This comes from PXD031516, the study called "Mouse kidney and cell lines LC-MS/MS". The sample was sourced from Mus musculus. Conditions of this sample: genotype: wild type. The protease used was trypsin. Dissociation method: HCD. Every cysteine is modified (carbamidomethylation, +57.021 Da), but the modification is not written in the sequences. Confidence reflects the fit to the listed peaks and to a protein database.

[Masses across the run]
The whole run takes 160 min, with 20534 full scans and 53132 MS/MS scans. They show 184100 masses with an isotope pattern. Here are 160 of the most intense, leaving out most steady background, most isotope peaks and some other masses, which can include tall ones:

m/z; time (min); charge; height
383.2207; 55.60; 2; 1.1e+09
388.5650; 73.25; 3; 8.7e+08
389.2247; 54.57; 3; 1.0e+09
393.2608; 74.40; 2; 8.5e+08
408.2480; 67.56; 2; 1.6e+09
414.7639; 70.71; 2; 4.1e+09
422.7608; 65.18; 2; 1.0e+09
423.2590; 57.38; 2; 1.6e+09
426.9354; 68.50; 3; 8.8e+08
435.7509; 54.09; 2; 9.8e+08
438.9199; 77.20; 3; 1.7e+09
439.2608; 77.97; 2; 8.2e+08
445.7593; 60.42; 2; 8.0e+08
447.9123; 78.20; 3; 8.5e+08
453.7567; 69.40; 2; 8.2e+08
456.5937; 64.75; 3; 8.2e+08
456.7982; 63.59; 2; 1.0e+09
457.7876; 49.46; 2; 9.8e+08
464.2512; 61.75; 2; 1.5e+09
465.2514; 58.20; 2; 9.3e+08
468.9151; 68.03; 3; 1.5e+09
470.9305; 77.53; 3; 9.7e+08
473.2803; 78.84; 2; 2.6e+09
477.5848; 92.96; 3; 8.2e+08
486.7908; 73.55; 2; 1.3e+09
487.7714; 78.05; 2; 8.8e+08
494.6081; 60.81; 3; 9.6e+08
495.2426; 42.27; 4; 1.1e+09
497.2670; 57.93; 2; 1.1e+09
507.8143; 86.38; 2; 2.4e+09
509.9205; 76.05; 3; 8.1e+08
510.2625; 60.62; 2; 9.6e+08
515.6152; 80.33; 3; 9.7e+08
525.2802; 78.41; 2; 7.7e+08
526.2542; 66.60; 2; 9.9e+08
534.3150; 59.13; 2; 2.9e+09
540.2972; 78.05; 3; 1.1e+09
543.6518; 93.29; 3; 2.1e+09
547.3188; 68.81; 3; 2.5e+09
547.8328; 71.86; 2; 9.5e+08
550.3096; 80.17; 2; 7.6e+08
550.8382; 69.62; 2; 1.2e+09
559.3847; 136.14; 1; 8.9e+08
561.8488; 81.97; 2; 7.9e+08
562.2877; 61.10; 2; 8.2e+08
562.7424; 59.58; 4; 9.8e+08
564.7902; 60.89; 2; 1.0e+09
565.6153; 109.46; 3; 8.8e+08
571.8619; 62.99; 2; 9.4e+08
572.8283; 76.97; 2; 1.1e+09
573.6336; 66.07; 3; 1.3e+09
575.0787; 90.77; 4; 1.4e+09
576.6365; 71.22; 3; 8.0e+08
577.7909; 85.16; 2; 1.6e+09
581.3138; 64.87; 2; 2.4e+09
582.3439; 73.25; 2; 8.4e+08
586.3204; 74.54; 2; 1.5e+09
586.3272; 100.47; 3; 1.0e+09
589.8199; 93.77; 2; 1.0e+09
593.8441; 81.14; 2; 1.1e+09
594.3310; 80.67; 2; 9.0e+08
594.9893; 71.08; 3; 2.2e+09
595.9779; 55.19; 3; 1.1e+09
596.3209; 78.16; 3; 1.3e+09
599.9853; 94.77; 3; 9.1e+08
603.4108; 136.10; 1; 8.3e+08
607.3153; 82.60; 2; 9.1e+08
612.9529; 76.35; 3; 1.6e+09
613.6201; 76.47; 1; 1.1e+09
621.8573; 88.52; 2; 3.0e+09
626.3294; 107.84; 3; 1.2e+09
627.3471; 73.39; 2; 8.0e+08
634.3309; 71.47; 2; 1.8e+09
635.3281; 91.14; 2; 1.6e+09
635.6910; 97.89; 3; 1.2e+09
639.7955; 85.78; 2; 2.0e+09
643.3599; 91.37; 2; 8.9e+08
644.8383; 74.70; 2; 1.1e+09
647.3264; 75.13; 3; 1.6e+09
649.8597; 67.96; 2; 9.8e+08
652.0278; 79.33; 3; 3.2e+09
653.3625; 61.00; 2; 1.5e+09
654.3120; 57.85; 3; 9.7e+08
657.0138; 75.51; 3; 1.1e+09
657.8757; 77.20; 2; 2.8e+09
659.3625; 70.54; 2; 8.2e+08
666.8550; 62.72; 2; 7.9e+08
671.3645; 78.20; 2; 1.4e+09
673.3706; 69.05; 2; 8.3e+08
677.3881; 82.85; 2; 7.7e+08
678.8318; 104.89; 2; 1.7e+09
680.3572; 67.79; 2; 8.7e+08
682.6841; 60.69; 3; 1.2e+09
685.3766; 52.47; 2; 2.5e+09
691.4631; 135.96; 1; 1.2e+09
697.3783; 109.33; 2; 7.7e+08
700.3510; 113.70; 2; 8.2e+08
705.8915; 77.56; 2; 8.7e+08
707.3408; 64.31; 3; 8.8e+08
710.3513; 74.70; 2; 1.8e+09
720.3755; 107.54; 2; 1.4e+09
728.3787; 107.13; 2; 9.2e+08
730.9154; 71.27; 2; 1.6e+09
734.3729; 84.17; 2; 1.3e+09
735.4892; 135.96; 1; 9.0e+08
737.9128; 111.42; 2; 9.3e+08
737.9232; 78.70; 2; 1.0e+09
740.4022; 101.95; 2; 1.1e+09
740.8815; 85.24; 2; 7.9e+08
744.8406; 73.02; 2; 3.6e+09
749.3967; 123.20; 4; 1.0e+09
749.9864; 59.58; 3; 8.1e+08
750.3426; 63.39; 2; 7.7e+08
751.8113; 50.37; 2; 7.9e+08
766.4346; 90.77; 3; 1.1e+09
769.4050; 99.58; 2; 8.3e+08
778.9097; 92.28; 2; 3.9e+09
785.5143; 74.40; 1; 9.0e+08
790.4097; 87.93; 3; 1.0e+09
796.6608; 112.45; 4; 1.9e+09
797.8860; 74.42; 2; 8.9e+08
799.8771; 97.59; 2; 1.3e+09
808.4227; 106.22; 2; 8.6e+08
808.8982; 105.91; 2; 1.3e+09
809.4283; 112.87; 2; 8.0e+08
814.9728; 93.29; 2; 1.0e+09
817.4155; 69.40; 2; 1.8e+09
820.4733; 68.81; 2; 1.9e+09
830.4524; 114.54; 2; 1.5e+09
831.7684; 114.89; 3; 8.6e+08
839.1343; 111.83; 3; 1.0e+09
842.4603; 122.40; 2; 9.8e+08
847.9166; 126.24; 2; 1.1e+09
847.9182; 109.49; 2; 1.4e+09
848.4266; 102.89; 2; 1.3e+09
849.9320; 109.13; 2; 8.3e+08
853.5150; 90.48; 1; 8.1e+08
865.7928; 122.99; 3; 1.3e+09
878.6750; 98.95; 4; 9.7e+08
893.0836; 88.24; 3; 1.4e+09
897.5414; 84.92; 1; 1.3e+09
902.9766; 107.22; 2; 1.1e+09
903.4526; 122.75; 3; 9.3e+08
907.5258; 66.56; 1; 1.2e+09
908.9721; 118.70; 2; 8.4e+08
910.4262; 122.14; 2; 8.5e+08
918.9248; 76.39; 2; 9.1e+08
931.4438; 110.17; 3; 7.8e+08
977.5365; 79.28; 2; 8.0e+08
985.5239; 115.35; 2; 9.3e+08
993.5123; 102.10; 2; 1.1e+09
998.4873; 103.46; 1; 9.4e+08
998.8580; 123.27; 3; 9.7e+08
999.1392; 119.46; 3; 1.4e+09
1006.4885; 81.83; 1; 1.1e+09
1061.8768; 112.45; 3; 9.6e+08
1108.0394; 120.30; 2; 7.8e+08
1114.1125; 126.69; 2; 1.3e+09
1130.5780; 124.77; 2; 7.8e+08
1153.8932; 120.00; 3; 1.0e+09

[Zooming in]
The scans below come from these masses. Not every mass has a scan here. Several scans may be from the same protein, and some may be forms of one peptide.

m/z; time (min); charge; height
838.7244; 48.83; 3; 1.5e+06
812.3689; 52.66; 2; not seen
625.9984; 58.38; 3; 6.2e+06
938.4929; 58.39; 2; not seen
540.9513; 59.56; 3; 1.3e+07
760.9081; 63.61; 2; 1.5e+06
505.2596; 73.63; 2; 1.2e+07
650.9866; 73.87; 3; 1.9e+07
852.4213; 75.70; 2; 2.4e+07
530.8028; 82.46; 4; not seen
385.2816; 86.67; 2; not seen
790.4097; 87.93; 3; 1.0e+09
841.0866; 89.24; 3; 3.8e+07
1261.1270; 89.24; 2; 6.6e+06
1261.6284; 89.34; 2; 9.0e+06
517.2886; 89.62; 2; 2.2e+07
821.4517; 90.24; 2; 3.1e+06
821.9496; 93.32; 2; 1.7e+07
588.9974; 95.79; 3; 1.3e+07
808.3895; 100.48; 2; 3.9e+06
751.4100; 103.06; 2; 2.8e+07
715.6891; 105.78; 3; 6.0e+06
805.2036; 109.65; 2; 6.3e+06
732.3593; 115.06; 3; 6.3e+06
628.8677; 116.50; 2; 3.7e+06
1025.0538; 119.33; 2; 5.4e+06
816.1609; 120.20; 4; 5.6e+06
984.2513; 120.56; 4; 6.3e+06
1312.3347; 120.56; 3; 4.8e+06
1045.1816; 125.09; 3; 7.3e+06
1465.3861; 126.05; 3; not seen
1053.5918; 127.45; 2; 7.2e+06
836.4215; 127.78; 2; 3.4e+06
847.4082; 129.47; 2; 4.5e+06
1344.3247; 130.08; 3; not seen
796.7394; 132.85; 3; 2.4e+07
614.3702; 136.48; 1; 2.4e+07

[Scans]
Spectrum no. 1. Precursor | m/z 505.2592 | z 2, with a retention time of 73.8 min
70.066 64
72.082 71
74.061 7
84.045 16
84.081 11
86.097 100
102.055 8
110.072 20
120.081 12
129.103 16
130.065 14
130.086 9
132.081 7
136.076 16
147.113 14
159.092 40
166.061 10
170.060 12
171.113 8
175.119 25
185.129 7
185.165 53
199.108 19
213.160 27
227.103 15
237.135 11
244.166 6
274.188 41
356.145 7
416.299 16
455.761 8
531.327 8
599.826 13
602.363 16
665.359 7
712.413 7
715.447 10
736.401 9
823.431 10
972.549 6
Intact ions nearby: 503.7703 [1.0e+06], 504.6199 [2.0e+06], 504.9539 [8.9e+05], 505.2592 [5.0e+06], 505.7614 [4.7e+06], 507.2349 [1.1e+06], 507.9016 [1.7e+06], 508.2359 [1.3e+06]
What each peak is: 175.119 -> y_1, 274.188 -> y_2, 665.359 -> y_5, 736.401 -> y_6, 823.431 -> y_7, 185.129 -> internal AL, 72.082 -> Imm-V, 86.097 -> Imm-L/I, 136.076 -> Imm-Y, 159.092 -> Imm-W
Sequence: WSALYDVR
How sure: 99%
Looks chimeric with: VLTPEEQLADKLR/3 at m/z 504.62, with 213.160 -> b_2, 416.299 -> y_3, 531.327 -> y_4, 602.363 -> y_5, 715.447 -> y_6, 972.549 -> y_8

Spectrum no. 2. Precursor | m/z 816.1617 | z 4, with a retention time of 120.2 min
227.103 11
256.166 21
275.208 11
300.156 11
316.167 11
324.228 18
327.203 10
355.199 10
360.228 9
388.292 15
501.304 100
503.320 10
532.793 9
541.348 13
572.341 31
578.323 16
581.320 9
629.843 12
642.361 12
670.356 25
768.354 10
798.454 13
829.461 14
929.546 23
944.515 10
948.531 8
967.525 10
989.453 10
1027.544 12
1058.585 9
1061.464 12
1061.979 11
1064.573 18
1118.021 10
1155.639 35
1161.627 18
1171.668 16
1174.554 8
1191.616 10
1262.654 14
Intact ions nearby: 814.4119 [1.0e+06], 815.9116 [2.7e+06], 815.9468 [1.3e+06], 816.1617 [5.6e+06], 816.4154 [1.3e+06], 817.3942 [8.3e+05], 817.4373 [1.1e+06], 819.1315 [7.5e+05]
What each peak is: 275.208 -> y_2, 388.292 -> y_3, 503.320 -> y_4, 929.546 -> y_8, 1058.585 -> y_9, 1155.639 -> y_10, 578.323 -> y_10++, 989.453 -> y_16++, 1118.021 -> y_19++, 1174.554 -> y_20++, 300.156 -> b_3, 324.228 -> internal LPL
Sequence: ADLPLLTSTLLGSHMFSCCPEGQQLDIKK with an M+2 precursor
How sure: 90%

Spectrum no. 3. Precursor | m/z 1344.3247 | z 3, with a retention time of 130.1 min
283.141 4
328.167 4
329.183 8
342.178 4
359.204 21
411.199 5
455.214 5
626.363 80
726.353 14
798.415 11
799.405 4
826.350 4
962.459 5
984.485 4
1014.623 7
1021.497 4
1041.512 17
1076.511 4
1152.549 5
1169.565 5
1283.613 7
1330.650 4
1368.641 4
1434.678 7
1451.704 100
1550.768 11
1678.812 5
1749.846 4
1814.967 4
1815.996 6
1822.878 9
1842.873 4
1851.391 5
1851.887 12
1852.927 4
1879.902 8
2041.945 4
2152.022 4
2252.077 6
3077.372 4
What each peak is: 359.204 -> y_3, 626.363 -> y_6, 798.415 -> y_8, 984.485 -> y_9, 1041.512 -> y_10, 1169.565 -> y_11, 1283.613 -> y_12, 1451.704 -> y_14, 726.353 -> y_14++, 1550.768 -> y_15, 1678.812 -> y_16, 1822.878 -> y_18, 1851.391 -> y_35++, 329.183 -> b_3, 342.178 -> y_3-NH3, 1152.549 -> y_11-NH3, 1434.678 -> y_14-NH3, 1842.873 -> y_35-NH3++, 283.141 -> internal PAN, 411.199 -> internal PANQ, 1851.887 -> y_35++ isotope
Sequence: SLQPTFGPATLFNHFSSLFDSGQVPANQGWGDGPLPSR with an M+1 precursor
How sure: 80%
Competing matches: SLQPTFGPATLFN(deam)HFSSLFDSGQVPANQGWGDGPLPSR 10%
The extra dalton could be deamidation or an isotope peak.

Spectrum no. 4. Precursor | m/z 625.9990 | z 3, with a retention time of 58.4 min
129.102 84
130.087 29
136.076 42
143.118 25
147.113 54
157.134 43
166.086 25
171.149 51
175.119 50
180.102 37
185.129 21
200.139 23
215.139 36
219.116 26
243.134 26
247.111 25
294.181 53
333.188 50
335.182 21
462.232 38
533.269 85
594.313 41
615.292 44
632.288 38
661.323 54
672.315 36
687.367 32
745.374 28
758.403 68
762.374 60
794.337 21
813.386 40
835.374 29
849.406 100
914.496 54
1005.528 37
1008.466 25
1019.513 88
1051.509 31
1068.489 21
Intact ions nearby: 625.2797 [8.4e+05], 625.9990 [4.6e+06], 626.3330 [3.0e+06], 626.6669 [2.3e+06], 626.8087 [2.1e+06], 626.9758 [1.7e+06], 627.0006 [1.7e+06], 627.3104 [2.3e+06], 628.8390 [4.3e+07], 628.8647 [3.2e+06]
What each peak is: 175.119 -> y_1, 333.188 -> y_3, 462.232 -> y_4, 533.269 -> y_5, 661.323 -> y_6, 762.374 -> y_7, 849.406 -> y_8, 1019.513 -> y_10, 687.367 -> b_6, 758.403 -> b_7, 914.496 -> b_9, 335.182 -> b_6-H2O++, 215.139 -> internal LT
Sequence: KESLTQAVGLSTQAEGTR
How sure: 99%

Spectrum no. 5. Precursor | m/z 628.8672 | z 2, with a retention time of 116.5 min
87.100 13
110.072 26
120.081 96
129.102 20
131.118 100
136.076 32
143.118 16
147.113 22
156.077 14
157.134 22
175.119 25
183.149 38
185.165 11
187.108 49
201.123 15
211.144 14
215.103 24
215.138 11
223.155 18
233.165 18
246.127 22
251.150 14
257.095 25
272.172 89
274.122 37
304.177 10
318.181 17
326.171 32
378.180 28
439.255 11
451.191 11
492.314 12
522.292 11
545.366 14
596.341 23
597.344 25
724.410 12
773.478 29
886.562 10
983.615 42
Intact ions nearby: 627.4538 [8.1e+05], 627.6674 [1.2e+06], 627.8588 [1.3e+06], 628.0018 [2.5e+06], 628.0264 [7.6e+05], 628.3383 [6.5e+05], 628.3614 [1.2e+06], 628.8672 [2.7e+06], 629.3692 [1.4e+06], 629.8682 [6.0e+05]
What each peak is: 147.113 -> y_1, 545.366 -> y_5, 773.478 -> y_7, 886.562 -> y_8, 983.615 -> y_9, 492.314 -> y_9++, 274.122 -> b_2, 129.102 -> y_1-H2O, 246.127 -> a_2
Sequence: LCPIDITLALK
How sure: 99%

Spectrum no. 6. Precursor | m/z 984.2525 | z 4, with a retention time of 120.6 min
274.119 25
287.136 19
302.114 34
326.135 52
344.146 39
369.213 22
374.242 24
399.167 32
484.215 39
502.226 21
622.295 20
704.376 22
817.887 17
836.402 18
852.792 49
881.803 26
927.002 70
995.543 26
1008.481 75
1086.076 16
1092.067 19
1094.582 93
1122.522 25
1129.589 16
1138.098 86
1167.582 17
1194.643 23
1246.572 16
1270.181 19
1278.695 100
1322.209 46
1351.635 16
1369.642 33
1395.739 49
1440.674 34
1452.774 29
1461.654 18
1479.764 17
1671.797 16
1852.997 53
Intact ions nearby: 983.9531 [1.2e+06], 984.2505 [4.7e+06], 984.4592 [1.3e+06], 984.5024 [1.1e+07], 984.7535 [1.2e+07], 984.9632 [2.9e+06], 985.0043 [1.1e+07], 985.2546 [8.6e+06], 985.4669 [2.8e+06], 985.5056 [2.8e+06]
What each peak is: 374.242 -> y_3, 1852.997 -> y_17, 927.002 -> y_17++, 1094.582 -> y_20++, 1138.098 -> y_21++, 1194.643 -> y_22++, 1278.695 -> y_24++, 852.792 -> y_24+++, 1322.209 -> y_25++, 881.803 -> y_25+++, 1395.739 -> y_26++, 344.146 -> b_3, 1086.076 -> y_20-NH3++, 1129.589 -> y_21-NH3++, 1270.181 -> y_24-NH3++, 326.135 -> b_3-H2O, 274.119 -> internal WS, 287.136 -> internal NTA, 302.114 -> internal DW, 369.213 -> internal SPAI
Sequence: EVDWSQNTAIFSPAISPTHPGEGLVLRPLCTADLNK
How sure: 90%

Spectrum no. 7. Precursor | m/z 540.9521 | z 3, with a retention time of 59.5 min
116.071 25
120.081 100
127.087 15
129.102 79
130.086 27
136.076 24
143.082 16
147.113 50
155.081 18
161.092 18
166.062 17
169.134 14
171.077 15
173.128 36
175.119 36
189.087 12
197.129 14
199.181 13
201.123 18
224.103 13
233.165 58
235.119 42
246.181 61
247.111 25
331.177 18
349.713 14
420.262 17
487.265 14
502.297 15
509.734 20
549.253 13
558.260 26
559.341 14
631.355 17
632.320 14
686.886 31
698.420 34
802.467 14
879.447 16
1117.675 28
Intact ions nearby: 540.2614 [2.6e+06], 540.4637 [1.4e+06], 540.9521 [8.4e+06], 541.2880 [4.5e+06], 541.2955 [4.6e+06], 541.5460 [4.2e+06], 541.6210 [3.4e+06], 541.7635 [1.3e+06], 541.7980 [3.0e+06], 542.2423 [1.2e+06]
What each peak is: none made
Sequence: unidentified

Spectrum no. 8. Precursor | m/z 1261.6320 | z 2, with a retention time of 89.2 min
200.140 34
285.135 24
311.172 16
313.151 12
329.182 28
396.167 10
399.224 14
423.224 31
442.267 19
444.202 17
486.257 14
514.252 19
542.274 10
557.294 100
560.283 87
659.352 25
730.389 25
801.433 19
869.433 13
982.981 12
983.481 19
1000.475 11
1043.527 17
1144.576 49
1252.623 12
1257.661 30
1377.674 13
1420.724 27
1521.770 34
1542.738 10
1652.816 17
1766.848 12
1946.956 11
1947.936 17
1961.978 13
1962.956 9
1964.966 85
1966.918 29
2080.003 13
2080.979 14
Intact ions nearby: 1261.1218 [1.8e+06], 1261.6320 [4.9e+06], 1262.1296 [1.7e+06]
What each peak is: 423.224 -> y_3, 560.283 -> y_4, 659.352 -> y_5, 730.389 -> y_6, 801.433 -> y_7, 1043.527 -> y_9, 1144.576 -> y_10, 1257.661 -> y_11, 1420.724 -> y_12, 1521.770 -> y_13, 1652.816 -> y_14, 1766.848 -> y_15, 1964.966 -> y_17, 982.981 -> y_17++, 200.140 -> b_2, 329.182 -> b_3, 442.267 -> b_4, 557.294 -> b_5, 869.433 -> b_8, 1000.475 -> b_9, 1377.674 -> b_12, 1961.978 -> b_18, 542.274 -> y_4-H2O, 1946.956 -> y_17-H2O, 1947.936 -> y_17-NH3, 311.172 -> b_3-H2O, 285.135 -> internal HF, 313.151 -> internal PTN, 486.257 -> internal KELD, 983.481 -> y_17++ isotope
Sequence: AKELDPTNMTYITNQAAVHFEK with an M+1 precursor
How sure: 99%

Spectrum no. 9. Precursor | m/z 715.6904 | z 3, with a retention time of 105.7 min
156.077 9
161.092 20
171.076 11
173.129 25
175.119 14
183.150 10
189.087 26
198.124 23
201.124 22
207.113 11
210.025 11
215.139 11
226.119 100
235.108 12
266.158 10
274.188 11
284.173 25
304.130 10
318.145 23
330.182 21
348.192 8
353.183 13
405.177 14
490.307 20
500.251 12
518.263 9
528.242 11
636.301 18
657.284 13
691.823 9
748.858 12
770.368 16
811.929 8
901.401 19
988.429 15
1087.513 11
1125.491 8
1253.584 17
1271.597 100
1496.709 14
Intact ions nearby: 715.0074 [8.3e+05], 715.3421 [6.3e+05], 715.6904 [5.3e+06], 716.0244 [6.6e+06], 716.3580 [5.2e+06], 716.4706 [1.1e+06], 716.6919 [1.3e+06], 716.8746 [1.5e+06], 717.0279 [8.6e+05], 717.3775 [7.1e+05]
What each peak is: 284.173 -> y_2, 528.242 -> y_4, 657.284 -> y_5, 770.368 -> y_6, 1087.513 -> y_9, 1271.597 -> y_11, 636.301 -> y_11++, 1496.709 -> y_13, 748.858 -> y_13++, 189.087 -> b_2, 1253.584 -> y_11-H2O, 691.823 -> y_12-NH3++, 171.076 -> b_2-H2O, 318.145 -> b_3-H2O, 405.177 -> b_4-H2O, 518.263 -> b_5-H2O, 161.092 -> a_2, 173.129 -> internal SL-CO, 198.124 -> internal PQ-CO, 201.124 -> internal SL, 207.113 -> internal SF-CO, 226.119 -> internal PQ, 235.108 -> internal SF, 330.182 -> internal FSL-H2O, 348.192 -> internal FSL
Sequence: TSFSLLPQPSSVMLEEDHK
How sure: 99%

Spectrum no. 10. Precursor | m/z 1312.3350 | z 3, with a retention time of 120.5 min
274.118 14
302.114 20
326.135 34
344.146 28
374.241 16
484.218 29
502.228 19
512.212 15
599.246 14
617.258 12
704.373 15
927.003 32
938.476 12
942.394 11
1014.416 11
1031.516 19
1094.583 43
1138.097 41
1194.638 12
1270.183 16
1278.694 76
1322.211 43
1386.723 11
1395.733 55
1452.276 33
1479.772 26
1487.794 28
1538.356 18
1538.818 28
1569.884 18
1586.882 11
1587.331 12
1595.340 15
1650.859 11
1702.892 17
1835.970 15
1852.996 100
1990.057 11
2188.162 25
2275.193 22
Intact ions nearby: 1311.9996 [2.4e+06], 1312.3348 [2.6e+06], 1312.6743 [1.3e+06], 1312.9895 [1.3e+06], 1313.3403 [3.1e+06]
What each peak is: 374.241 -> y_3, 1031.516 -> y_9, 1569.884 -> y_14, 1852.996 -> y_17, 927.003 -> y_17++, 1990.057 -> y_18, 2188.162 -> y_20, 1094.583 -> y_20++, 2275.193 -> y_21, 1138.097 -> y_21++, 1194.638 -> y_22++, 1278.694 -> y_24++, 1322.211 -> y_25++, 1395.733 -> y_26++, 1452.276 -> y_27++, 1487.794 -> y_28++, 1595.340 -> y_30++, 1702.892 -> y_32++, 344.146 -> b_3, 617.258 -> b_5, 1835.970 -> y_17-NH3, 1270.183 -> y_24-NH3++, 1386.723 -> y_26-H2O++, 1650.859 -> y_31-NH3++, 326.135 -> b_3-H2O, 512.212 -> b_4-H2O, 599.246 -> b_5-H2O, 942.394 -> b_8-H2O, 1014.416 -> b_9-NH3, 274.118 -> internal WS, 302.114 -> internal DW
Sequence: EVDWSQNTAIFSPAISPTHPGEGLVLRPLCTADLNK with an M+1 precursor
How sure: 90%

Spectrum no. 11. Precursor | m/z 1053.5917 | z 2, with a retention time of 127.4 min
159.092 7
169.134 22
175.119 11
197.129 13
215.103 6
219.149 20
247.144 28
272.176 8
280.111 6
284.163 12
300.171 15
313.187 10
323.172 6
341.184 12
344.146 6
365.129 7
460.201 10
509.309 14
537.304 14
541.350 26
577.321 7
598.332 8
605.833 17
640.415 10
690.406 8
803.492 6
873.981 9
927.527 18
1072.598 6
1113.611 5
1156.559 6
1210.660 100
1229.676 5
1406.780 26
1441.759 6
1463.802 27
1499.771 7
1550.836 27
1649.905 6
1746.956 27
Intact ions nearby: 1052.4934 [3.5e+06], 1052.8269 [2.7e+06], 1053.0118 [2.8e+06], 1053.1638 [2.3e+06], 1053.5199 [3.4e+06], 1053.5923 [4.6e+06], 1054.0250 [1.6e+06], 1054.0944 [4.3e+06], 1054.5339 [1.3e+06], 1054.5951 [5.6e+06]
What each peak is: 175.119 -> y_1, 541.350 -> y_5, 640.415 -> y_6, 927.527 -> y_9, 1113.611 -> y_10, 1210.660 -> y_11, 605.833 -> y_11++, 1406.780 -> y_13, 1463.802 -> y_14, 1550.836 -> y_15, 1649.905 -> y_16, 1746.956 -> y_17, 873.981 -> y_17++, 247.144 -> b_2, 219.149 -> a_2, 169.134 -> internal PV-CO, 197.129 -> internal PV, 284.163 -> internal PVS, 341.184 -> internal PVSG, 537.304 -> internal PVSGPV, 159.092 -> Imm-W
Sequence: FVLPVSGPVPWGTEVPGVIR
How sure: 99%

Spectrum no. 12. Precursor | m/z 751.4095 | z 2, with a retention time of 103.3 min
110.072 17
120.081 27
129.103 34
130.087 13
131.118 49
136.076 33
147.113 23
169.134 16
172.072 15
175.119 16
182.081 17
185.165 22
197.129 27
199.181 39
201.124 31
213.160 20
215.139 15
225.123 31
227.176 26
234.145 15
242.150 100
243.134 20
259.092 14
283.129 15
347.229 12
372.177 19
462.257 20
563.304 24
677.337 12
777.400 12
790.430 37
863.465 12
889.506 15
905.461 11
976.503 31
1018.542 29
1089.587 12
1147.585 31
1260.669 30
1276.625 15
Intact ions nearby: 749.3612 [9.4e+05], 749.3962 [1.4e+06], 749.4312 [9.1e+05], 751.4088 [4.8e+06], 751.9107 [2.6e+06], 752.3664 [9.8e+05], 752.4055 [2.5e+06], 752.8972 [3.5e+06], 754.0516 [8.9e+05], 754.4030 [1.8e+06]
What each peak is: 147.113 -> y_1, 234.145 -> y_2, 347.229 -> y_3, 462.257 -> y_4, 563.304 -> y_5, 790.430 -> y_7, 889.506 -> y_8, 1018.542 -> y_9, 1147.585 -> y_10, 1260.669 -> y_11, 242.150 -> b_2, 129.103 -> y_1-H2O, 130.087 -> y_1-NH3, 225.123 -> b_2-NH3, 372.177 -> internal LEE
Sequence: LQLEEVNITDLSK
How sure: 99%

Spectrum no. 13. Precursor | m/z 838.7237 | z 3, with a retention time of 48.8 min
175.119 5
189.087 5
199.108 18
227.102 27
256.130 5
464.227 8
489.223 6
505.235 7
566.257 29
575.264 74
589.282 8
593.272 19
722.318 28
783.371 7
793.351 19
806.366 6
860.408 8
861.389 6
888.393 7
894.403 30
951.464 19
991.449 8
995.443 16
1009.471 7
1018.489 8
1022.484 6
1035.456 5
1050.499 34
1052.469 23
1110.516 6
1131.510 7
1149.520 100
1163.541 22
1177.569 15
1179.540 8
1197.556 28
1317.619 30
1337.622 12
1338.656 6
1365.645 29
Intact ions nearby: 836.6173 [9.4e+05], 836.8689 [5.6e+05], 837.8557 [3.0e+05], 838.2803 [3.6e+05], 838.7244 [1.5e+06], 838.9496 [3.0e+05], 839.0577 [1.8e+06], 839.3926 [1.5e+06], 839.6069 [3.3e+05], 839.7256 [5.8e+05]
What each peak is: 175.119 -> y_1, 464.227 -> y_4, 593.272 -> y_5, 722.318 -> y_6, 793.351 -> y_7, 894.403 -> y_8, 995.443 -> y_9, 1052.469 -> y_10, 1149.520 -> y_11, 575.264 -> y_11++, 1317.619 -> y_13, 1050.499 -> y_20++, 1163.541 -> y_22++, 189.087 -> b_2, 1110.516 -> b_10, 1197.556 -> b_11, 1365.645 -> b_13, 489.223 -> y_9-H2O++, 1131.510 -> y_11-H2O, 566.257 -> y_11-H2O++, 1179.540 -> b_11-H2O, 199.108 -> internal PE-CO, 227.102 -> internal PE, 256.130 -> internal ASP
Sequence: TSPEPQRENASPAPGTTAEEAMSR
How sure: 99%

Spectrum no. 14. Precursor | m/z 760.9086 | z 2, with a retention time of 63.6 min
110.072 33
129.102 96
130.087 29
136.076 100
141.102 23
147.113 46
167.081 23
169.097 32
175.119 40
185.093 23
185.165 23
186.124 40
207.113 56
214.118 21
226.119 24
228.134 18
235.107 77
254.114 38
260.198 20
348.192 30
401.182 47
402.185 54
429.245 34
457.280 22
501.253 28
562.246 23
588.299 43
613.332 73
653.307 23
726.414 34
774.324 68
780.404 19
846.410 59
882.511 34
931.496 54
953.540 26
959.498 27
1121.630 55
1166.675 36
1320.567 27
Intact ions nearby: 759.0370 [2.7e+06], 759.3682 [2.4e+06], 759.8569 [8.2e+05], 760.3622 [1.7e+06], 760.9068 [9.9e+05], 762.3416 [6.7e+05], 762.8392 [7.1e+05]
What each peak is: 147.113 -> y_1, 429.245 -> y_4, 613.332 -> y_6, 726.414 -> y_7, 882.511 -> y_9, 953.540 -> y_10, 1121.630 -> y_12, 226.119 -> b_3, 129.102 -> y_1-H2O, 130.087 -> y_1-NH3, 186.124 -> y_2-H2O, 228.134 -> internal AGV
Sequence: GAPSSPAAGVLPSPQGK
How sure: 99%

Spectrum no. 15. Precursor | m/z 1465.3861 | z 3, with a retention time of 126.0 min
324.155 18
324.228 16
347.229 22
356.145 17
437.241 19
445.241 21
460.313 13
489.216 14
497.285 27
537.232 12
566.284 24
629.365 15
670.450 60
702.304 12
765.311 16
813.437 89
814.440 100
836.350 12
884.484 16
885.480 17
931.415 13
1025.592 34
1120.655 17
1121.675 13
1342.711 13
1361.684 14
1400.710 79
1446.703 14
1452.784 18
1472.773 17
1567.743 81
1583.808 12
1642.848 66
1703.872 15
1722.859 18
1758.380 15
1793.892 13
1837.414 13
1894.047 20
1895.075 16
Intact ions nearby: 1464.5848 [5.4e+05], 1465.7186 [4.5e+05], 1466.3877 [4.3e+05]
What each peak is: 347.229 -> y_3, 460.313 -> y_4, 670.450 -> y_6, 1025.592 -> y_9, 1894.047 -> y_17, 1472.773 -> y_26++, 1642.848 -> y_29++, 1722.859 -> y_30++, 1758.380 -> y_31++, 1793.892 -> y_32++, 1837.414 -> y_33++, 702.304 -> b_7-H2O, 931.415 -> b_10-H2O, 324.228 -> internal PLI, 356.145 -> internal PEE, 566.284 -> internal PEEPL
Sequence: GPTTSFESAACPGWFLCTTLEADRPVSLTNTPEEPLIVTK with an M+1 precursor
How sure: 90%

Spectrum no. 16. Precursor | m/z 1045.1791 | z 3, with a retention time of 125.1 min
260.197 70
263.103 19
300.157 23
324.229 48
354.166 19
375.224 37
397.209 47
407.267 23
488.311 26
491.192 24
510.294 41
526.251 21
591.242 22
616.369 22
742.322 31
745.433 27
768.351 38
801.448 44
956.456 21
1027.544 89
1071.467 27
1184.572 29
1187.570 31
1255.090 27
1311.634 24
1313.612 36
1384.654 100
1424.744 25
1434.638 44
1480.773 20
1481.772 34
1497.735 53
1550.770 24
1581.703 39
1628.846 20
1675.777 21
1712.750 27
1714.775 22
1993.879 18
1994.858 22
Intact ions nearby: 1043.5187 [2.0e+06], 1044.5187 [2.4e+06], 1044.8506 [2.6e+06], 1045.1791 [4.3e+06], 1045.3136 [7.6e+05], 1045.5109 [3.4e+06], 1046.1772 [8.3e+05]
What each peak is: 260.197 -> y_2, 375.224 -> y_3, 488.311 -> y_4, 616.369 -> y_5, 801.448 -> y_7, 1027.544 -> y_9, 1187.570 -> y_10, 1434.638 -> y_12, 1581.703 -> y_13, 1712.750 -> y_14, 1993.879 -> y_17, 1255.090 -> y_22++, 1311.634 -> y_23++, 300.157 -> b_3, 397.209 -> b_4, 510.294 -> b_5, 1313.612 -> b_24-H2O++, 324.229 -> internal LPL
Sequence: ADLPLLTSTLLGSHMFSCCPEGQQLDIK with an M+2 precursor
How sure: 99%

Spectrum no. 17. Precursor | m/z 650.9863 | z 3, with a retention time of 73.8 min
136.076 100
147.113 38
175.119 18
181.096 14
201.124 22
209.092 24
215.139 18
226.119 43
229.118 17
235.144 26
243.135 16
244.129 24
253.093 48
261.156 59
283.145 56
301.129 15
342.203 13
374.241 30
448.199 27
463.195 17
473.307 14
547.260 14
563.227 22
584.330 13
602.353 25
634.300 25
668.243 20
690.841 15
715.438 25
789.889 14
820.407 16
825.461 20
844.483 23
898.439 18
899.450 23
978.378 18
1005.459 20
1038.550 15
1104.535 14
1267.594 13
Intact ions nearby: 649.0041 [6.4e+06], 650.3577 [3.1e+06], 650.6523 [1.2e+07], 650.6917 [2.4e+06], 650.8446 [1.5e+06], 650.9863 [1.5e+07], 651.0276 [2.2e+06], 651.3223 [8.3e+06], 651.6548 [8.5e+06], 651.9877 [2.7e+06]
What each peak is: none made
Sequence: none found

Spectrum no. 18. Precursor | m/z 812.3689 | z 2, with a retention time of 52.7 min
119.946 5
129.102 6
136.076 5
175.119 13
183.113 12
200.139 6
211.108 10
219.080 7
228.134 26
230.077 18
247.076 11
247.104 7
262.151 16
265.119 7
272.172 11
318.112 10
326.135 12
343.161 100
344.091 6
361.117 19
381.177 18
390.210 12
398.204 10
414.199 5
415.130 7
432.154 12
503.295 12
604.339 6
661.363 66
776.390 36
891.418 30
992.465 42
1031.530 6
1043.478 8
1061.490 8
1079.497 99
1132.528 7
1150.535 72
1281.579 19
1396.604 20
What each peak is: 175.119 -> y_1, 262.151 -> y_2, 390.210 -> y_3, 503.295 -> y_4, 604.339 -> y_5, 661.363 -> y_6, 776.390 -> y_7, 891.418 -> y_8, 992.465 -> y_9, 1079.497 -> y_10, 1150.535 -> y_11, 1281.579 -> y_12, 1396.604 -> y_13, 228.134 -> b_2, 343.161 -> b_3, 1061.490 -> y_10-H2O, 1132.528 -> y_11-H2O, 211.108 -> b_2-NH3, 326.135 -> b_3-NH3, 200.139 -> a_2, 219.080 -> internal DM-CO, 230.077 -> internal ND, 247.076 -> internal DM, 318.112 -> internal DMA, 361.117 -> internal NDM, 432.154 -> internal NDMA
Sequence: LNDMASTDDGTLQSR
How sure: 99%

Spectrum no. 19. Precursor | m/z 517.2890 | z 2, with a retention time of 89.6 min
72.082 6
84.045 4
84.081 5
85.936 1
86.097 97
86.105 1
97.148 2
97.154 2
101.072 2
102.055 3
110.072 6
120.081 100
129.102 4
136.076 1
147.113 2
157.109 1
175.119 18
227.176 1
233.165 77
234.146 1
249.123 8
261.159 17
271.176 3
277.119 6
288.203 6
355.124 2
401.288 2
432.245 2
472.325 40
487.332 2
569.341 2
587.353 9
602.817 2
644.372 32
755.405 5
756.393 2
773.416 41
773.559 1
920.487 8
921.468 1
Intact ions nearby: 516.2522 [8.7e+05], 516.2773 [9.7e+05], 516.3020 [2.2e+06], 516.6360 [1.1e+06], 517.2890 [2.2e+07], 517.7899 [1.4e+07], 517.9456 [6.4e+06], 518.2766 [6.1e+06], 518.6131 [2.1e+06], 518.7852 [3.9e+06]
What each peak is: none made
Sequence: no confident match

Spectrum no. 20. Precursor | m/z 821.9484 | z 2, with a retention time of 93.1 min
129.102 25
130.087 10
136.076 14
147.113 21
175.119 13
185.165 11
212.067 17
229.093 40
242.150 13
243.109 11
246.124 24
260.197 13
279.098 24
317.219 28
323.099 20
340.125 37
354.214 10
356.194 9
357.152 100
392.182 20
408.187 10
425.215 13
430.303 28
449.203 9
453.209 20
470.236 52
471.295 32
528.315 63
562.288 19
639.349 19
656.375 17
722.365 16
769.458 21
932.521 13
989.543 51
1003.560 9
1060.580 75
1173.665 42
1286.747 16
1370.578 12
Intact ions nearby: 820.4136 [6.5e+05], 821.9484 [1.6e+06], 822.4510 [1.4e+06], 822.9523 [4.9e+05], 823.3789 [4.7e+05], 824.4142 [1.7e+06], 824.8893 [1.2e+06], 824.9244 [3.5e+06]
What each peak is: 147.113 -> y_1, 260.197 -> y_2, 471.295 -> y_4, 528.315 -> y_5, 656.375 -> y_6, 769.458 -> y_7, 932.521 -> y_8, 989.543 -> y_9, 1060.580 -> y_10, 1173.665 -> y_11, 1286.747 -> y_12, 229.093 -> b_2, 357.152 -> b_3, 470.236 -> b_4, 129.102 -> y_1-H2O, 130.087 -> y_1-NH3, 639.349 -> y_6-NH3, 212.067 -> b_2-NH3, 340.125 -> b_3-NH3, 453.209 -> b_4-NH3, 242.150 -> internal QL, 243.109 -> internal NQ, 356.194 -> internal NQL, 136.076 -> Imm-Y
Sequence: NNQLIAGYLQGPNIK
How sure: 99%

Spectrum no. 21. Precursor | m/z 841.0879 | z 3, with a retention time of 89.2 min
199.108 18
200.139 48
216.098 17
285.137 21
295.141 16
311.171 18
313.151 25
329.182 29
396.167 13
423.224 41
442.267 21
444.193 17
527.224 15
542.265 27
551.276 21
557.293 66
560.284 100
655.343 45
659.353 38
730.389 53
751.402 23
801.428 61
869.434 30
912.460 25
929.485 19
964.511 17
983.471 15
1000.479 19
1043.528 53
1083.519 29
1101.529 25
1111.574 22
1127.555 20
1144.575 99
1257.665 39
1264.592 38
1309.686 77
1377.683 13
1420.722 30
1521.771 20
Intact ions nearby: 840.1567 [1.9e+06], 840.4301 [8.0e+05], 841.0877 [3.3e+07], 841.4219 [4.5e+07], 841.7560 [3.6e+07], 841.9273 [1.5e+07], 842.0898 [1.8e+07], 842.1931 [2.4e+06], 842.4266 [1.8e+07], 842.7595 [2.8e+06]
What each peak is: 423.224 -> y_3, 560.284 -> y_4, 659.353 -> y_5, 730.389 -> y_6, 801.428 -> y_7, 929.485 -> y_8, 1043.528 -> y_9, 1144.575 -> y_10, 1257.665 -> y_11, 1420.722 -> y_12, 1521.771 -> y_13, 200.139 -> b_2, 329.182 -> b_3, 442.267 -> b_4, 557.293 -> b_5, 869.434 -> b_8, 1000.479 -> b_9, 1101.529 -> b_10, 1264.592 -> b_11, 1377.683 -> b_12, 912.460 -> y_8-NH3, 1127.555 -> y_10-NH3, 311.171 -> b_3-H2O, 1083.519 -> b_10-H2O, 199.108 -> internal PT, 216.098 -> internal TN, 285.137 -> internal HF, 295.141 -> internal PTN-H2O, 313.151 -> internal PTN, 444.193 -> internal PTNM
Sequence: AKELDPTNMTYITNQAAVHFEK
How sure: 99%

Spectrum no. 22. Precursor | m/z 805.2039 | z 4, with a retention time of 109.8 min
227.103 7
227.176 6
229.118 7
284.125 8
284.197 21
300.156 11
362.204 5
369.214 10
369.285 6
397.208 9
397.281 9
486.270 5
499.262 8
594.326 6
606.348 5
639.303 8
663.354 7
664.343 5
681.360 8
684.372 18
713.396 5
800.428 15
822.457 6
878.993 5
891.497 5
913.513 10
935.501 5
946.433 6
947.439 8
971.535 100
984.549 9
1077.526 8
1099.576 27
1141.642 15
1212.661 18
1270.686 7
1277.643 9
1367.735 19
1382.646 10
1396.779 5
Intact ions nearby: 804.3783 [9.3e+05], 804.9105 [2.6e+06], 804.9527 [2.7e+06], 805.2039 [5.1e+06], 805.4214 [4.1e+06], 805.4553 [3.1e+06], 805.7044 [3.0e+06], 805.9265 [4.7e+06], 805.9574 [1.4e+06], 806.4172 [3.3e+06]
What each peak is: 822.457 -> y_16++, 878.993 -> y_17++
Sequence: LKPPSNVVSPLEQALTQHGAHGNNLIAVLAK with an M+1 precursor
How sure: 45%

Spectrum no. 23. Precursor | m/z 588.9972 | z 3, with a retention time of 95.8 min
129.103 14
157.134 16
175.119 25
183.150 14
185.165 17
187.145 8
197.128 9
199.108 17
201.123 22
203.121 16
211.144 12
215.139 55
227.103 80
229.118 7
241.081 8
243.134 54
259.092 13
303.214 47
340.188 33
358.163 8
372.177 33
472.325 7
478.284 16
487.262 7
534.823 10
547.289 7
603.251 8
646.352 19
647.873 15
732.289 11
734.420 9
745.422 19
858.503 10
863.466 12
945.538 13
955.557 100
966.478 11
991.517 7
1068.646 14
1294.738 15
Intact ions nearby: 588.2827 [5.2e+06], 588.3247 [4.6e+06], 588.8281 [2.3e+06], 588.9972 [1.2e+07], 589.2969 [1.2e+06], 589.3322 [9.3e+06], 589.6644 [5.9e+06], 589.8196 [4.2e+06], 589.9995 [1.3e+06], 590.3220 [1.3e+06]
What each peak is: none made
Sequence: no confident match

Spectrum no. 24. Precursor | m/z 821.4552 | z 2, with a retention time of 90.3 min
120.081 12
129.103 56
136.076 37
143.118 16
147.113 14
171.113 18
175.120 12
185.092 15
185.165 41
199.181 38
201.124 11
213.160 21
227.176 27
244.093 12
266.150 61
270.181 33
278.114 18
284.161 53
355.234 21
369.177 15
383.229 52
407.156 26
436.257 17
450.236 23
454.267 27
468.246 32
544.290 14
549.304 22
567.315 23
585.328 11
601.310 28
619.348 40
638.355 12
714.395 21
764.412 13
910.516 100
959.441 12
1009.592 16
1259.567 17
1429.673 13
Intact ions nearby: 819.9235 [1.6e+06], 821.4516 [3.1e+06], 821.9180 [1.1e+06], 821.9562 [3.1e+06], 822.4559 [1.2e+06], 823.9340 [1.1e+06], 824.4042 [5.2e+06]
What each peak is: 147.113 -> y_1, 544.290 -> y_4, 601.310 -> y_5, 714.395 -> y_6, 910.516 -> y_8, 1009.592 -> y_9, 227.176 -> b_2, 129.103 -> y_1-H2O, 199.181 -> a_2, 270.181 -> internal VLG, 407.156 -> internal YNE, 136.076 -> Imm-Y
Sequence: LLYNEVPVLGPYHK
How sure: 99%

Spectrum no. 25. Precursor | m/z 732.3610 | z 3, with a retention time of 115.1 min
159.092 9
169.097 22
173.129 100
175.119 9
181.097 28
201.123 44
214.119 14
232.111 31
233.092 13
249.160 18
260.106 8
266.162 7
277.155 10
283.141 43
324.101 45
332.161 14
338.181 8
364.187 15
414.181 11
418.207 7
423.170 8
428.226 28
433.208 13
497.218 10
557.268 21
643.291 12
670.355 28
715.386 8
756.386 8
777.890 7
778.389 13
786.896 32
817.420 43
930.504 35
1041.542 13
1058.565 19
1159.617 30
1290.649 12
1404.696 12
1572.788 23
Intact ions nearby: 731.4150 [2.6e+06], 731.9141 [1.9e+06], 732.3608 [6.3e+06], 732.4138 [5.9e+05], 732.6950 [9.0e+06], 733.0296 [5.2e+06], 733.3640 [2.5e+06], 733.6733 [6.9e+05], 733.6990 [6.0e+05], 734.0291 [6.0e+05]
What each peak is: 428.226 -> y_4, 557.268 -> y_5, 670.355 -> y_6, 817.420 -> y_7, 930.504 -> y_8, 1058.565 -> y_9, 1159.617 -> y_10, 1290.649 -> y_11, 1404.696 -> y_12, 1572.788 -> y_14, 786.896 -> y_14++, 201.123 -> b_2, 364.187 -> b_3, 266.162 -> y_2-H2O, 1041.542 -> y_9-NH3, 777.890 -> y_14-H2O++, 778.389 -> y_14-NH3++, 173.129 -> a_2, 169.097 -> internal PA, 232.111 -> internal CV-CO, 249.160 -> internal LY-CO, 260.106 -> internal CV, 277.155 -> internal LY, 283.141 -> internal PAN, 324.101 -> internal YC, 414.181 -> internal PANM, 423.170 -> internal YCV, 643.291 -> internal PANMTQ
Sequence: SLYCVPANMTQLFLESGHK
How sure: 99%

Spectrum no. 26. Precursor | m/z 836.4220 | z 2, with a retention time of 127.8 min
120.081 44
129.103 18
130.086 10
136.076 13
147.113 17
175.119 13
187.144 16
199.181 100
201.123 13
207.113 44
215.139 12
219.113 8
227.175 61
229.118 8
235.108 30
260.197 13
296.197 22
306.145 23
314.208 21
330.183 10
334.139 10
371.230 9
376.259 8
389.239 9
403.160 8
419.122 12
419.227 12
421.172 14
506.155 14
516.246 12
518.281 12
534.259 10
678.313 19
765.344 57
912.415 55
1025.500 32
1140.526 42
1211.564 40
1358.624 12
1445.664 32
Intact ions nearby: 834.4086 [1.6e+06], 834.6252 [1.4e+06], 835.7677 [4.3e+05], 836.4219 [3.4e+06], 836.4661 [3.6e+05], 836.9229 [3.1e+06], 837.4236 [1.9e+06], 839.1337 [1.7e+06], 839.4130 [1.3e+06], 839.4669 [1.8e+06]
What each peak is: 147.113 -> y_1, 260.197 -> y_2, 389.239 -> y_3, 518.281 -> y_4, 678.313 -> y_5, 765.344 -> y_6, 912.415 -> y_7, 1025.500 -> y_8, 1140.526 -> y_9, 1211.564 -> y_10, 1358.624 -> y_11, 1445.664 -> y_12, 227.175 -> b_2, 314.208 -> b_3, 129.103 -> y_1-H2O, 130.086 -> y_1-NH3, 371.230 -> y_3-H2O, 296.197 -> b_3-H2O, 199.181 -> a_2, 201.123 -> internal LS, 207.113 -> internal SF-CO, 219.113 -> internal FA, 229.118 -> internal DL, 235.108 -> internal SF, 306.145 -> internal SFA, 334.139 -> internal FAD, 419.122 -> internal CEE, 419.227 -> internal LSFA, 421.172 -> internal SFAD, 506.155 -> internal SCEE, 120.081 -> Imm-F
Sequence: LLSFADLFSCEELK
How sure: 99%

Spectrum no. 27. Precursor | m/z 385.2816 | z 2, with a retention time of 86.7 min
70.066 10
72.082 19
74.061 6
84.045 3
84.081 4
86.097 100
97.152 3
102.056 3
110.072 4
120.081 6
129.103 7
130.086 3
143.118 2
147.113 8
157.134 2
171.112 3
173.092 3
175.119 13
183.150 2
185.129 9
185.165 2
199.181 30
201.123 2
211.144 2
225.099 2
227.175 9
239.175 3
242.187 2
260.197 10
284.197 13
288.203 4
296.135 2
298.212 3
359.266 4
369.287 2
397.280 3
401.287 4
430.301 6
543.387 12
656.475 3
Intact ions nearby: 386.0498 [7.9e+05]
What each peak is: 147.113 -> y_1, 260.197 -> y_2, 359.266 -> y_3, 430.301 -> y_4, 543.387 -> y_5, 656.475 -> y_6, 227.175 -> b_2, 129.103 -> y_1-H2O, 130.086 -> y_1-NH3, 242.187 -> y_2-H2O, 199.181 -> a_2, 143.118 -> internal AV-CO, 157.134 -> internal LA-CO, 171.112 -> internal AV, 185.129 -> internal LA, 284.197 -> internal LAV, 298.212 -> internal LLA, 397.280 -> internal LLAV, 72.082 -> Imm-V, 84.081 -> Imm-K-NH3, 86.097 -> Imm-L/I
Sequence: LLLAVLK
How sure: 95%

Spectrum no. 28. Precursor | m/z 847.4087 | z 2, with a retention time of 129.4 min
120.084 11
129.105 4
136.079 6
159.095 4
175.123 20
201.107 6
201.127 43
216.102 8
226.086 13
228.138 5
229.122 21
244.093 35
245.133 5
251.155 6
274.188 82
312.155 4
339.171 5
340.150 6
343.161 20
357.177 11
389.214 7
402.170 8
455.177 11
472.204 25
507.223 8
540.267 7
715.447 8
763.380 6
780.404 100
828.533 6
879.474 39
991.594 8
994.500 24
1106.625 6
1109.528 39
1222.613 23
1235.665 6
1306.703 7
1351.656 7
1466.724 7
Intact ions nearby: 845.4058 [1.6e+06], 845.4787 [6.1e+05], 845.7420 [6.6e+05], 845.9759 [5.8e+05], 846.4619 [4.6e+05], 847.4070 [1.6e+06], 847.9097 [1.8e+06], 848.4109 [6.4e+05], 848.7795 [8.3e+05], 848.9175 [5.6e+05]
What each peak is: 274.188 -> y_2, 389.214 -> y_3, 780.404 -> y_6, 879.474 -> y_7, 994.500 -> y_8, 1109.528 -> y_9, 1222.613 -> y_10, 1351.656 -> y_11, 343.161 -> b_3, 472.204 -> b_4, 763.380 -> y_6-NH3, 455.177 -> b_4-NH3, 244.093 -> internal NE, 312.155 -> internal DVP, 357.177 -> internal LNE, 507.223 -> internal PFFD
Sequence: DLNELDDVPFFDVR
How sure: 99%

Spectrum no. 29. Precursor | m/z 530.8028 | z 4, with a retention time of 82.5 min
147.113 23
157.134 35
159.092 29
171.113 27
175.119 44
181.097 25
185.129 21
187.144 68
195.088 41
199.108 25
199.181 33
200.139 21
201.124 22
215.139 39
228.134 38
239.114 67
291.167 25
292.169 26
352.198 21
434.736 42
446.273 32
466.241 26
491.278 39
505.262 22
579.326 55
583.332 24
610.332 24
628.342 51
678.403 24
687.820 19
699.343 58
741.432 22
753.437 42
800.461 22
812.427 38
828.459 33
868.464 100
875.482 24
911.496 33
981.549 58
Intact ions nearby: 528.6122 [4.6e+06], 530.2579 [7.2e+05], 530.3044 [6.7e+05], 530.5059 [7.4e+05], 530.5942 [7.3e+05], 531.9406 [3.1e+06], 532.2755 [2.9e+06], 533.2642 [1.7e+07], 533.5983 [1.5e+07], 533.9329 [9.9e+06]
What each peak is: 175.119 -> y_1, 446.273 -> y_4, 583.332 -> y_5, 292.169 -> y_5++, 753.437 -> y_7, 868.464 -> y_8, 434.736 -> y_8++, 981.549 -> y_9, 491.278 -> y_9++, 628.342 -> b_5, 741.432 -> b_6, 828.459 -> b_7, 678.403 -> y_6-H2O, 610.332 -> b_5-H2O, 800.461 -> a_7, 157.134 -> internal IA-CO, 171.113 -> internal GL, 181.097 -> internal PT-H2O, 185.129 -> internal IA, 187.144 -> internal TL-CO, 199.108 -> internal PT, 201.124 -> internal LS, 215.139 -> internal TL
Sequence: LREQTLSPTIIN(deam)GLHSIAR
How sure: 99%

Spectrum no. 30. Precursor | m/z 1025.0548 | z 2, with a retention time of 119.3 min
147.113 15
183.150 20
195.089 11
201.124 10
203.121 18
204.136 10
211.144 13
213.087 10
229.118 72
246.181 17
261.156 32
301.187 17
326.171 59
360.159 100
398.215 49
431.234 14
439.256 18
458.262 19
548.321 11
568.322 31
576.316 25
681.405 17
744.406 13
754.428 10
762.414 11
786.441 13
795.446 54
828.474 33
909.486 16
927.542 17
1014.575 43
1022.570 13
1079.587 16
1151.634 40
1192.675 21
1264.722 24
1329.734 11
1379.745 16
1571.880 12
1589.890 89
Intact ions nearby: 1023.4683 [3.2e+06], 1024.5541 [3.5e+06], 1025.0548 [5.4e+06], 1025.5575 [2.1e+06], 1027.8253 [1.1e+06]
What each peak is: 147.113 -> y_1, 204.136 -> y_2, 261.156 -> y_3, 398.215 -> y_4, 568.322 -> y_6, 681.405 -> y_7, 828.474 -> y_8, 927.542 -> y_9, 1014.575 -> y_10, 1151.634 -> y_11, 576.316 -> y_11++, 1264.722 -> y_12, 1379.745 -> y_13, 1589.890 -> y_15, 795.446 -> y_15++, 229.118 -> b_2, 360.159 -> b_3, 1571.880 -> y_15-H2O, 786.441 -> y_15-H2O++, 201.124 -> a_2, 183.150 -> internal PI-CO, 195.089 -> internal HG, 211.144 -> internal PI, 326.171 -> internal PID, 439.256 -> internal PIDL
Sequence: IDMVPIDLHSVFLGIHGGK with an M+1 precursor
How sure: 99%

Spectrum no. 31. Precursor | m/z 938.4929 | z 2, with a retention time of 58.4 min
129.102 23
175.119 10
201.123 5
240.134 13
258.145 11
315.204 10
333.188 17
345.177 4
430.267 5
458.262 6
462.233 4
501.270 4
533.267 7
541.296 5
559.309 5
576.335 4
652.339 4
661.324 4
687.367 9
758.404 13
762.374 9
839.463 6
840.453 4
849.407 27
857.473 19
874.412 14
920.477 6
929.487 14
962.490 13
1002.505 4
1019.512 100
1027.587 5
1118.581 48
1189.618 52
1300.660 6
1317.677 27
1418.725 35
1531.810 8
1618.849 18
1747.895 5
The same neutral mass as scan 4, at another charge and at about the same time. The peaks in common include scan 4's y_1, y_3, y_4, y_5, y_6, y_7, y_8 and y_10.
What each peak is: 175.119 -> y_1, 333.188 -> y_3, 462.233 -> y_4, 533.267 -> y_5, 661.324 -> y_6, 762.374 -> y_7, 849.407 -> y_8, 962.490 -> y_9, 1019.512 -> y_10, 1118.581 -> y_11, 1189.618 -> y_12, 1317.677 -> y_13, 1418.725 -> y_14, 1531.810 -> y_15, 1618.849 -> y_16, 1747.895 -> y_17, 258.145 -> b_2, 345.177 -> b_3, 458.262 -> b_4, 559.309 -> b_5, 687.367 -> b_6, 758.404 -> b_7, 857.473 -> b_8, 1027.587 -> b_10, 1300.660 -> y_13-NH3, 240.134 -> b_2-H2O, 541.296 -> b_5-H2O, 839.463 -> b_8-H2O, 840.453 -> b_8-NH3, 430.267 -> a_4, 929.487 -> prec-H2O++, 201.123 -> internal SL
Sequence: KESLTQAVGLSTQAEGTR
How sure: 99%

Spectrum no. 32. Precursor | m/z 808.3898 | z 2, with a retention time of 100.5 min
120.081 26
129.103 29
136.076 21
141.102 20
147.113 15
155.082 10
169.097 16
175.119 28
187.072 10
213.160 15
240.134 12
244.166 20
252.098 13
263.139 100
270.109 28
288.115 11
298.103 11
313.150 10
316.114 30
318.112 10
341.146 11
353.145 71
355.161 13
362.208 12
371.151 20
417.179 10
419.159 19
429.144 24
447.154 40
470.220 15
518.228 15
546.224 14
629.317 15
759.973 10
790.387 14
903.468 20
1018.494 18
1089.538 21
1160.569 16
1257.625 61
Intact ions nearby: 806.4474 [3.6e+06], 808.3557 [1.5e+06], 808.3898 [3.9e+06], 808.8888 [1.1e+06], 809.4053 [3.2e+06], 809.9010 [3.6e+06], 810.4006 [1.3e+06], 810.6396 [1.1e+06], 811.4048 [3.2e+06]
What each peak is: 175.119 -> y_1, 790.387 -> y_6, 903.468 -> y_7, 1018.494 -> y_8, 1089.538 -> y_9, 1160.569 -> y_10, 1257.625 -> y_11, 629.317 -> y_11++, 187.072 -> b_2, 270.109 -> b_3-H2O, 341.146 -> b_4-H2O, 240.134 -> internal APA, 355.161 -> internal PAAD
Sequence: EGTAPAADLNSLWDR
How sure: 99%

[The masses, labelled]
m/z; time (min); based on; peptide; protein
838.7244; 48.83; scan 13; TSPEPQRENASPAPGTTAEEAMSR; Bag6
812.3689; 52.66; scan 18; LNDMASTDDGTLQSR; Ranbp3
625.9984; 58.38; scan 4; KESLTQAVGLSTQAEGTR; Nup188
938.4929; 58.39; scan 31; KESLTQAVGLSTQAEGTR; Nup188
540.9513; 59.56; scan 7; unassigned; -
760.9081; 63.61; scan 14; GAPSSPAAGVLPSPQGK; Nup188
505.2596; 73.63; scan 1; WSALYDVR; Ube2c
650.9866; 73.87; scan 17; unassigned; -
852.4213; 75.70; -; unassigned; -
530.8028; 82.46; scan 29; LREQTLSPTIIN(deam)GLHSIAR; Sec31a
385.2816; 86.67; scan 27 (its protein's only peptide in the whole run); LLLAVLK; Pms2 (or a close relative) (rests on one peptide)
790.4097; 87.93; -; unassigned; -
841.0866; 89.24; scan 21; AKELDPTNMTYITNQAAVHFEK; Stip1
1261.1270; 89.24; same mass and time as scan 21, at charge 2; AKELDPTNMTYITNQAAVHFEK; Stip1
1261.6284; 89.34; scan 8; AKELDPTNMTYITNQAAVHFEK with an M+1 precursor; Stip1
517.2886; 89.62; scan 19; unassigned; -
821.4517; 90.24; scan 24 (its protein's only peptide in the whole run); LLYNEVPVLGPYHK; St14 (rests on one peptide)
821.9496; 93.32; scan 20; NNQLIAGYLQGPNIK; Il1rn
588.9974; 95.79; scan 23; unassigned; -
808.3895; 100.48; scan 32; EGTAPAADLNSLWDR; Trmt44
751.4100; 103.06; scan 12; LQLEEVNITDLSK; Il1rn
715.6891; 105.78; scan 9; TSFSLLPQPSSVMLEEDHK; Zcchc8
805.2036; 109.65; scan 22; LKPPSNVVSPLEQALTQHGAHGNNLIAVLAK with an M+1 precursor (only a guess); Nup188, if the peptide is right
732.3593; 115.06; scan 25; SLYCVPANMTQLFLESGHK; Eif2d
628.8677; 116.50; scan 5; LCPIDITLALK; Eif2d
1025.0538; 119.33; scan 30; IDMVPIDLHSVFLGIHGGK with an M+1 precursor; Il1rn
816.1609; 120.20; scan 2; ADLPLLTSTLLGSHMFSCCPEGQQLDIKK with an M+2 precursor; Eif2d
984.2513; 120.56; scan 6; EVDWSQNTAIFSPAISPTHPGEGLVLRPLCTADLNK; Gnpnat1
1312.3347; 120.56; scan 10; EVDWSQNTAIFSPAISPTHPGEGLVLRPLCTADLNK with an M+1 precursor; Gnpnat1
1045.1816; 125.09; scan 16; ADLPLLTSTLLGSHMFSCCPEGQQLDIK with an M+2 precursor; Eif2d
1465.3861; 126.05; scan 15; GPTTSFESAACPGWFLCTTLEADRPVSLTNTPEEPLIVTK with an M+1 precursor; Il1rn
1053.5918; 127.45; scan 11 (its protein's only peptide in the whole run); FVLPVSGPVPWGTEVPGVIR; Oscp1 (rests on one peptide)
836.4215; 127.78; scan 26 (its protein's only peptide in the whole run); LLSFADLFSCEELK; Kbtbd2 (rests on one peptide)
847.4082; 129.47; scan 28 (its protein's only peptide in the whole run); DLNELDDVPFFDVR; Fbxw8 (rests on one peptide)
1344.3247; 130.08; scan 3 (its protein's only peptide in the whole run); SLQPTFGPATLFNHFSSLFDSGQVPANQGWGDGPLPSR with an M+1 precursor (uncertain); Ankhd1 (rests on one peptide)
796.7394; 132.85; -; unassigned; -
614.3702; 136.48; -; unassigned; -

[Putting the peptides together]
- Scans 2, 5, 16 and 25: 4 peptides of Eukaryotic translation initiation factor 2D (Eif2d, Q61211). These scans cover residues 270-298, 370-388 and 475-485 of its 570 residues.
- Scans 4, 14 and 31: 2 peptides of Nucleoporin NUP188 (Nup188, Q6ZQH8). These scans cover residues 1638-1655 and 1715-1731 of its 1759 residues. Scan 22 may belong here too.
- Scans 12, 15, 20 and 30: 4 peptides of Interleukin-1 receptor antagonist protein (Il1rn, P25085). These scans cover residues 53-67, 72-90, 104-116 and 132-171 of its 178 residues.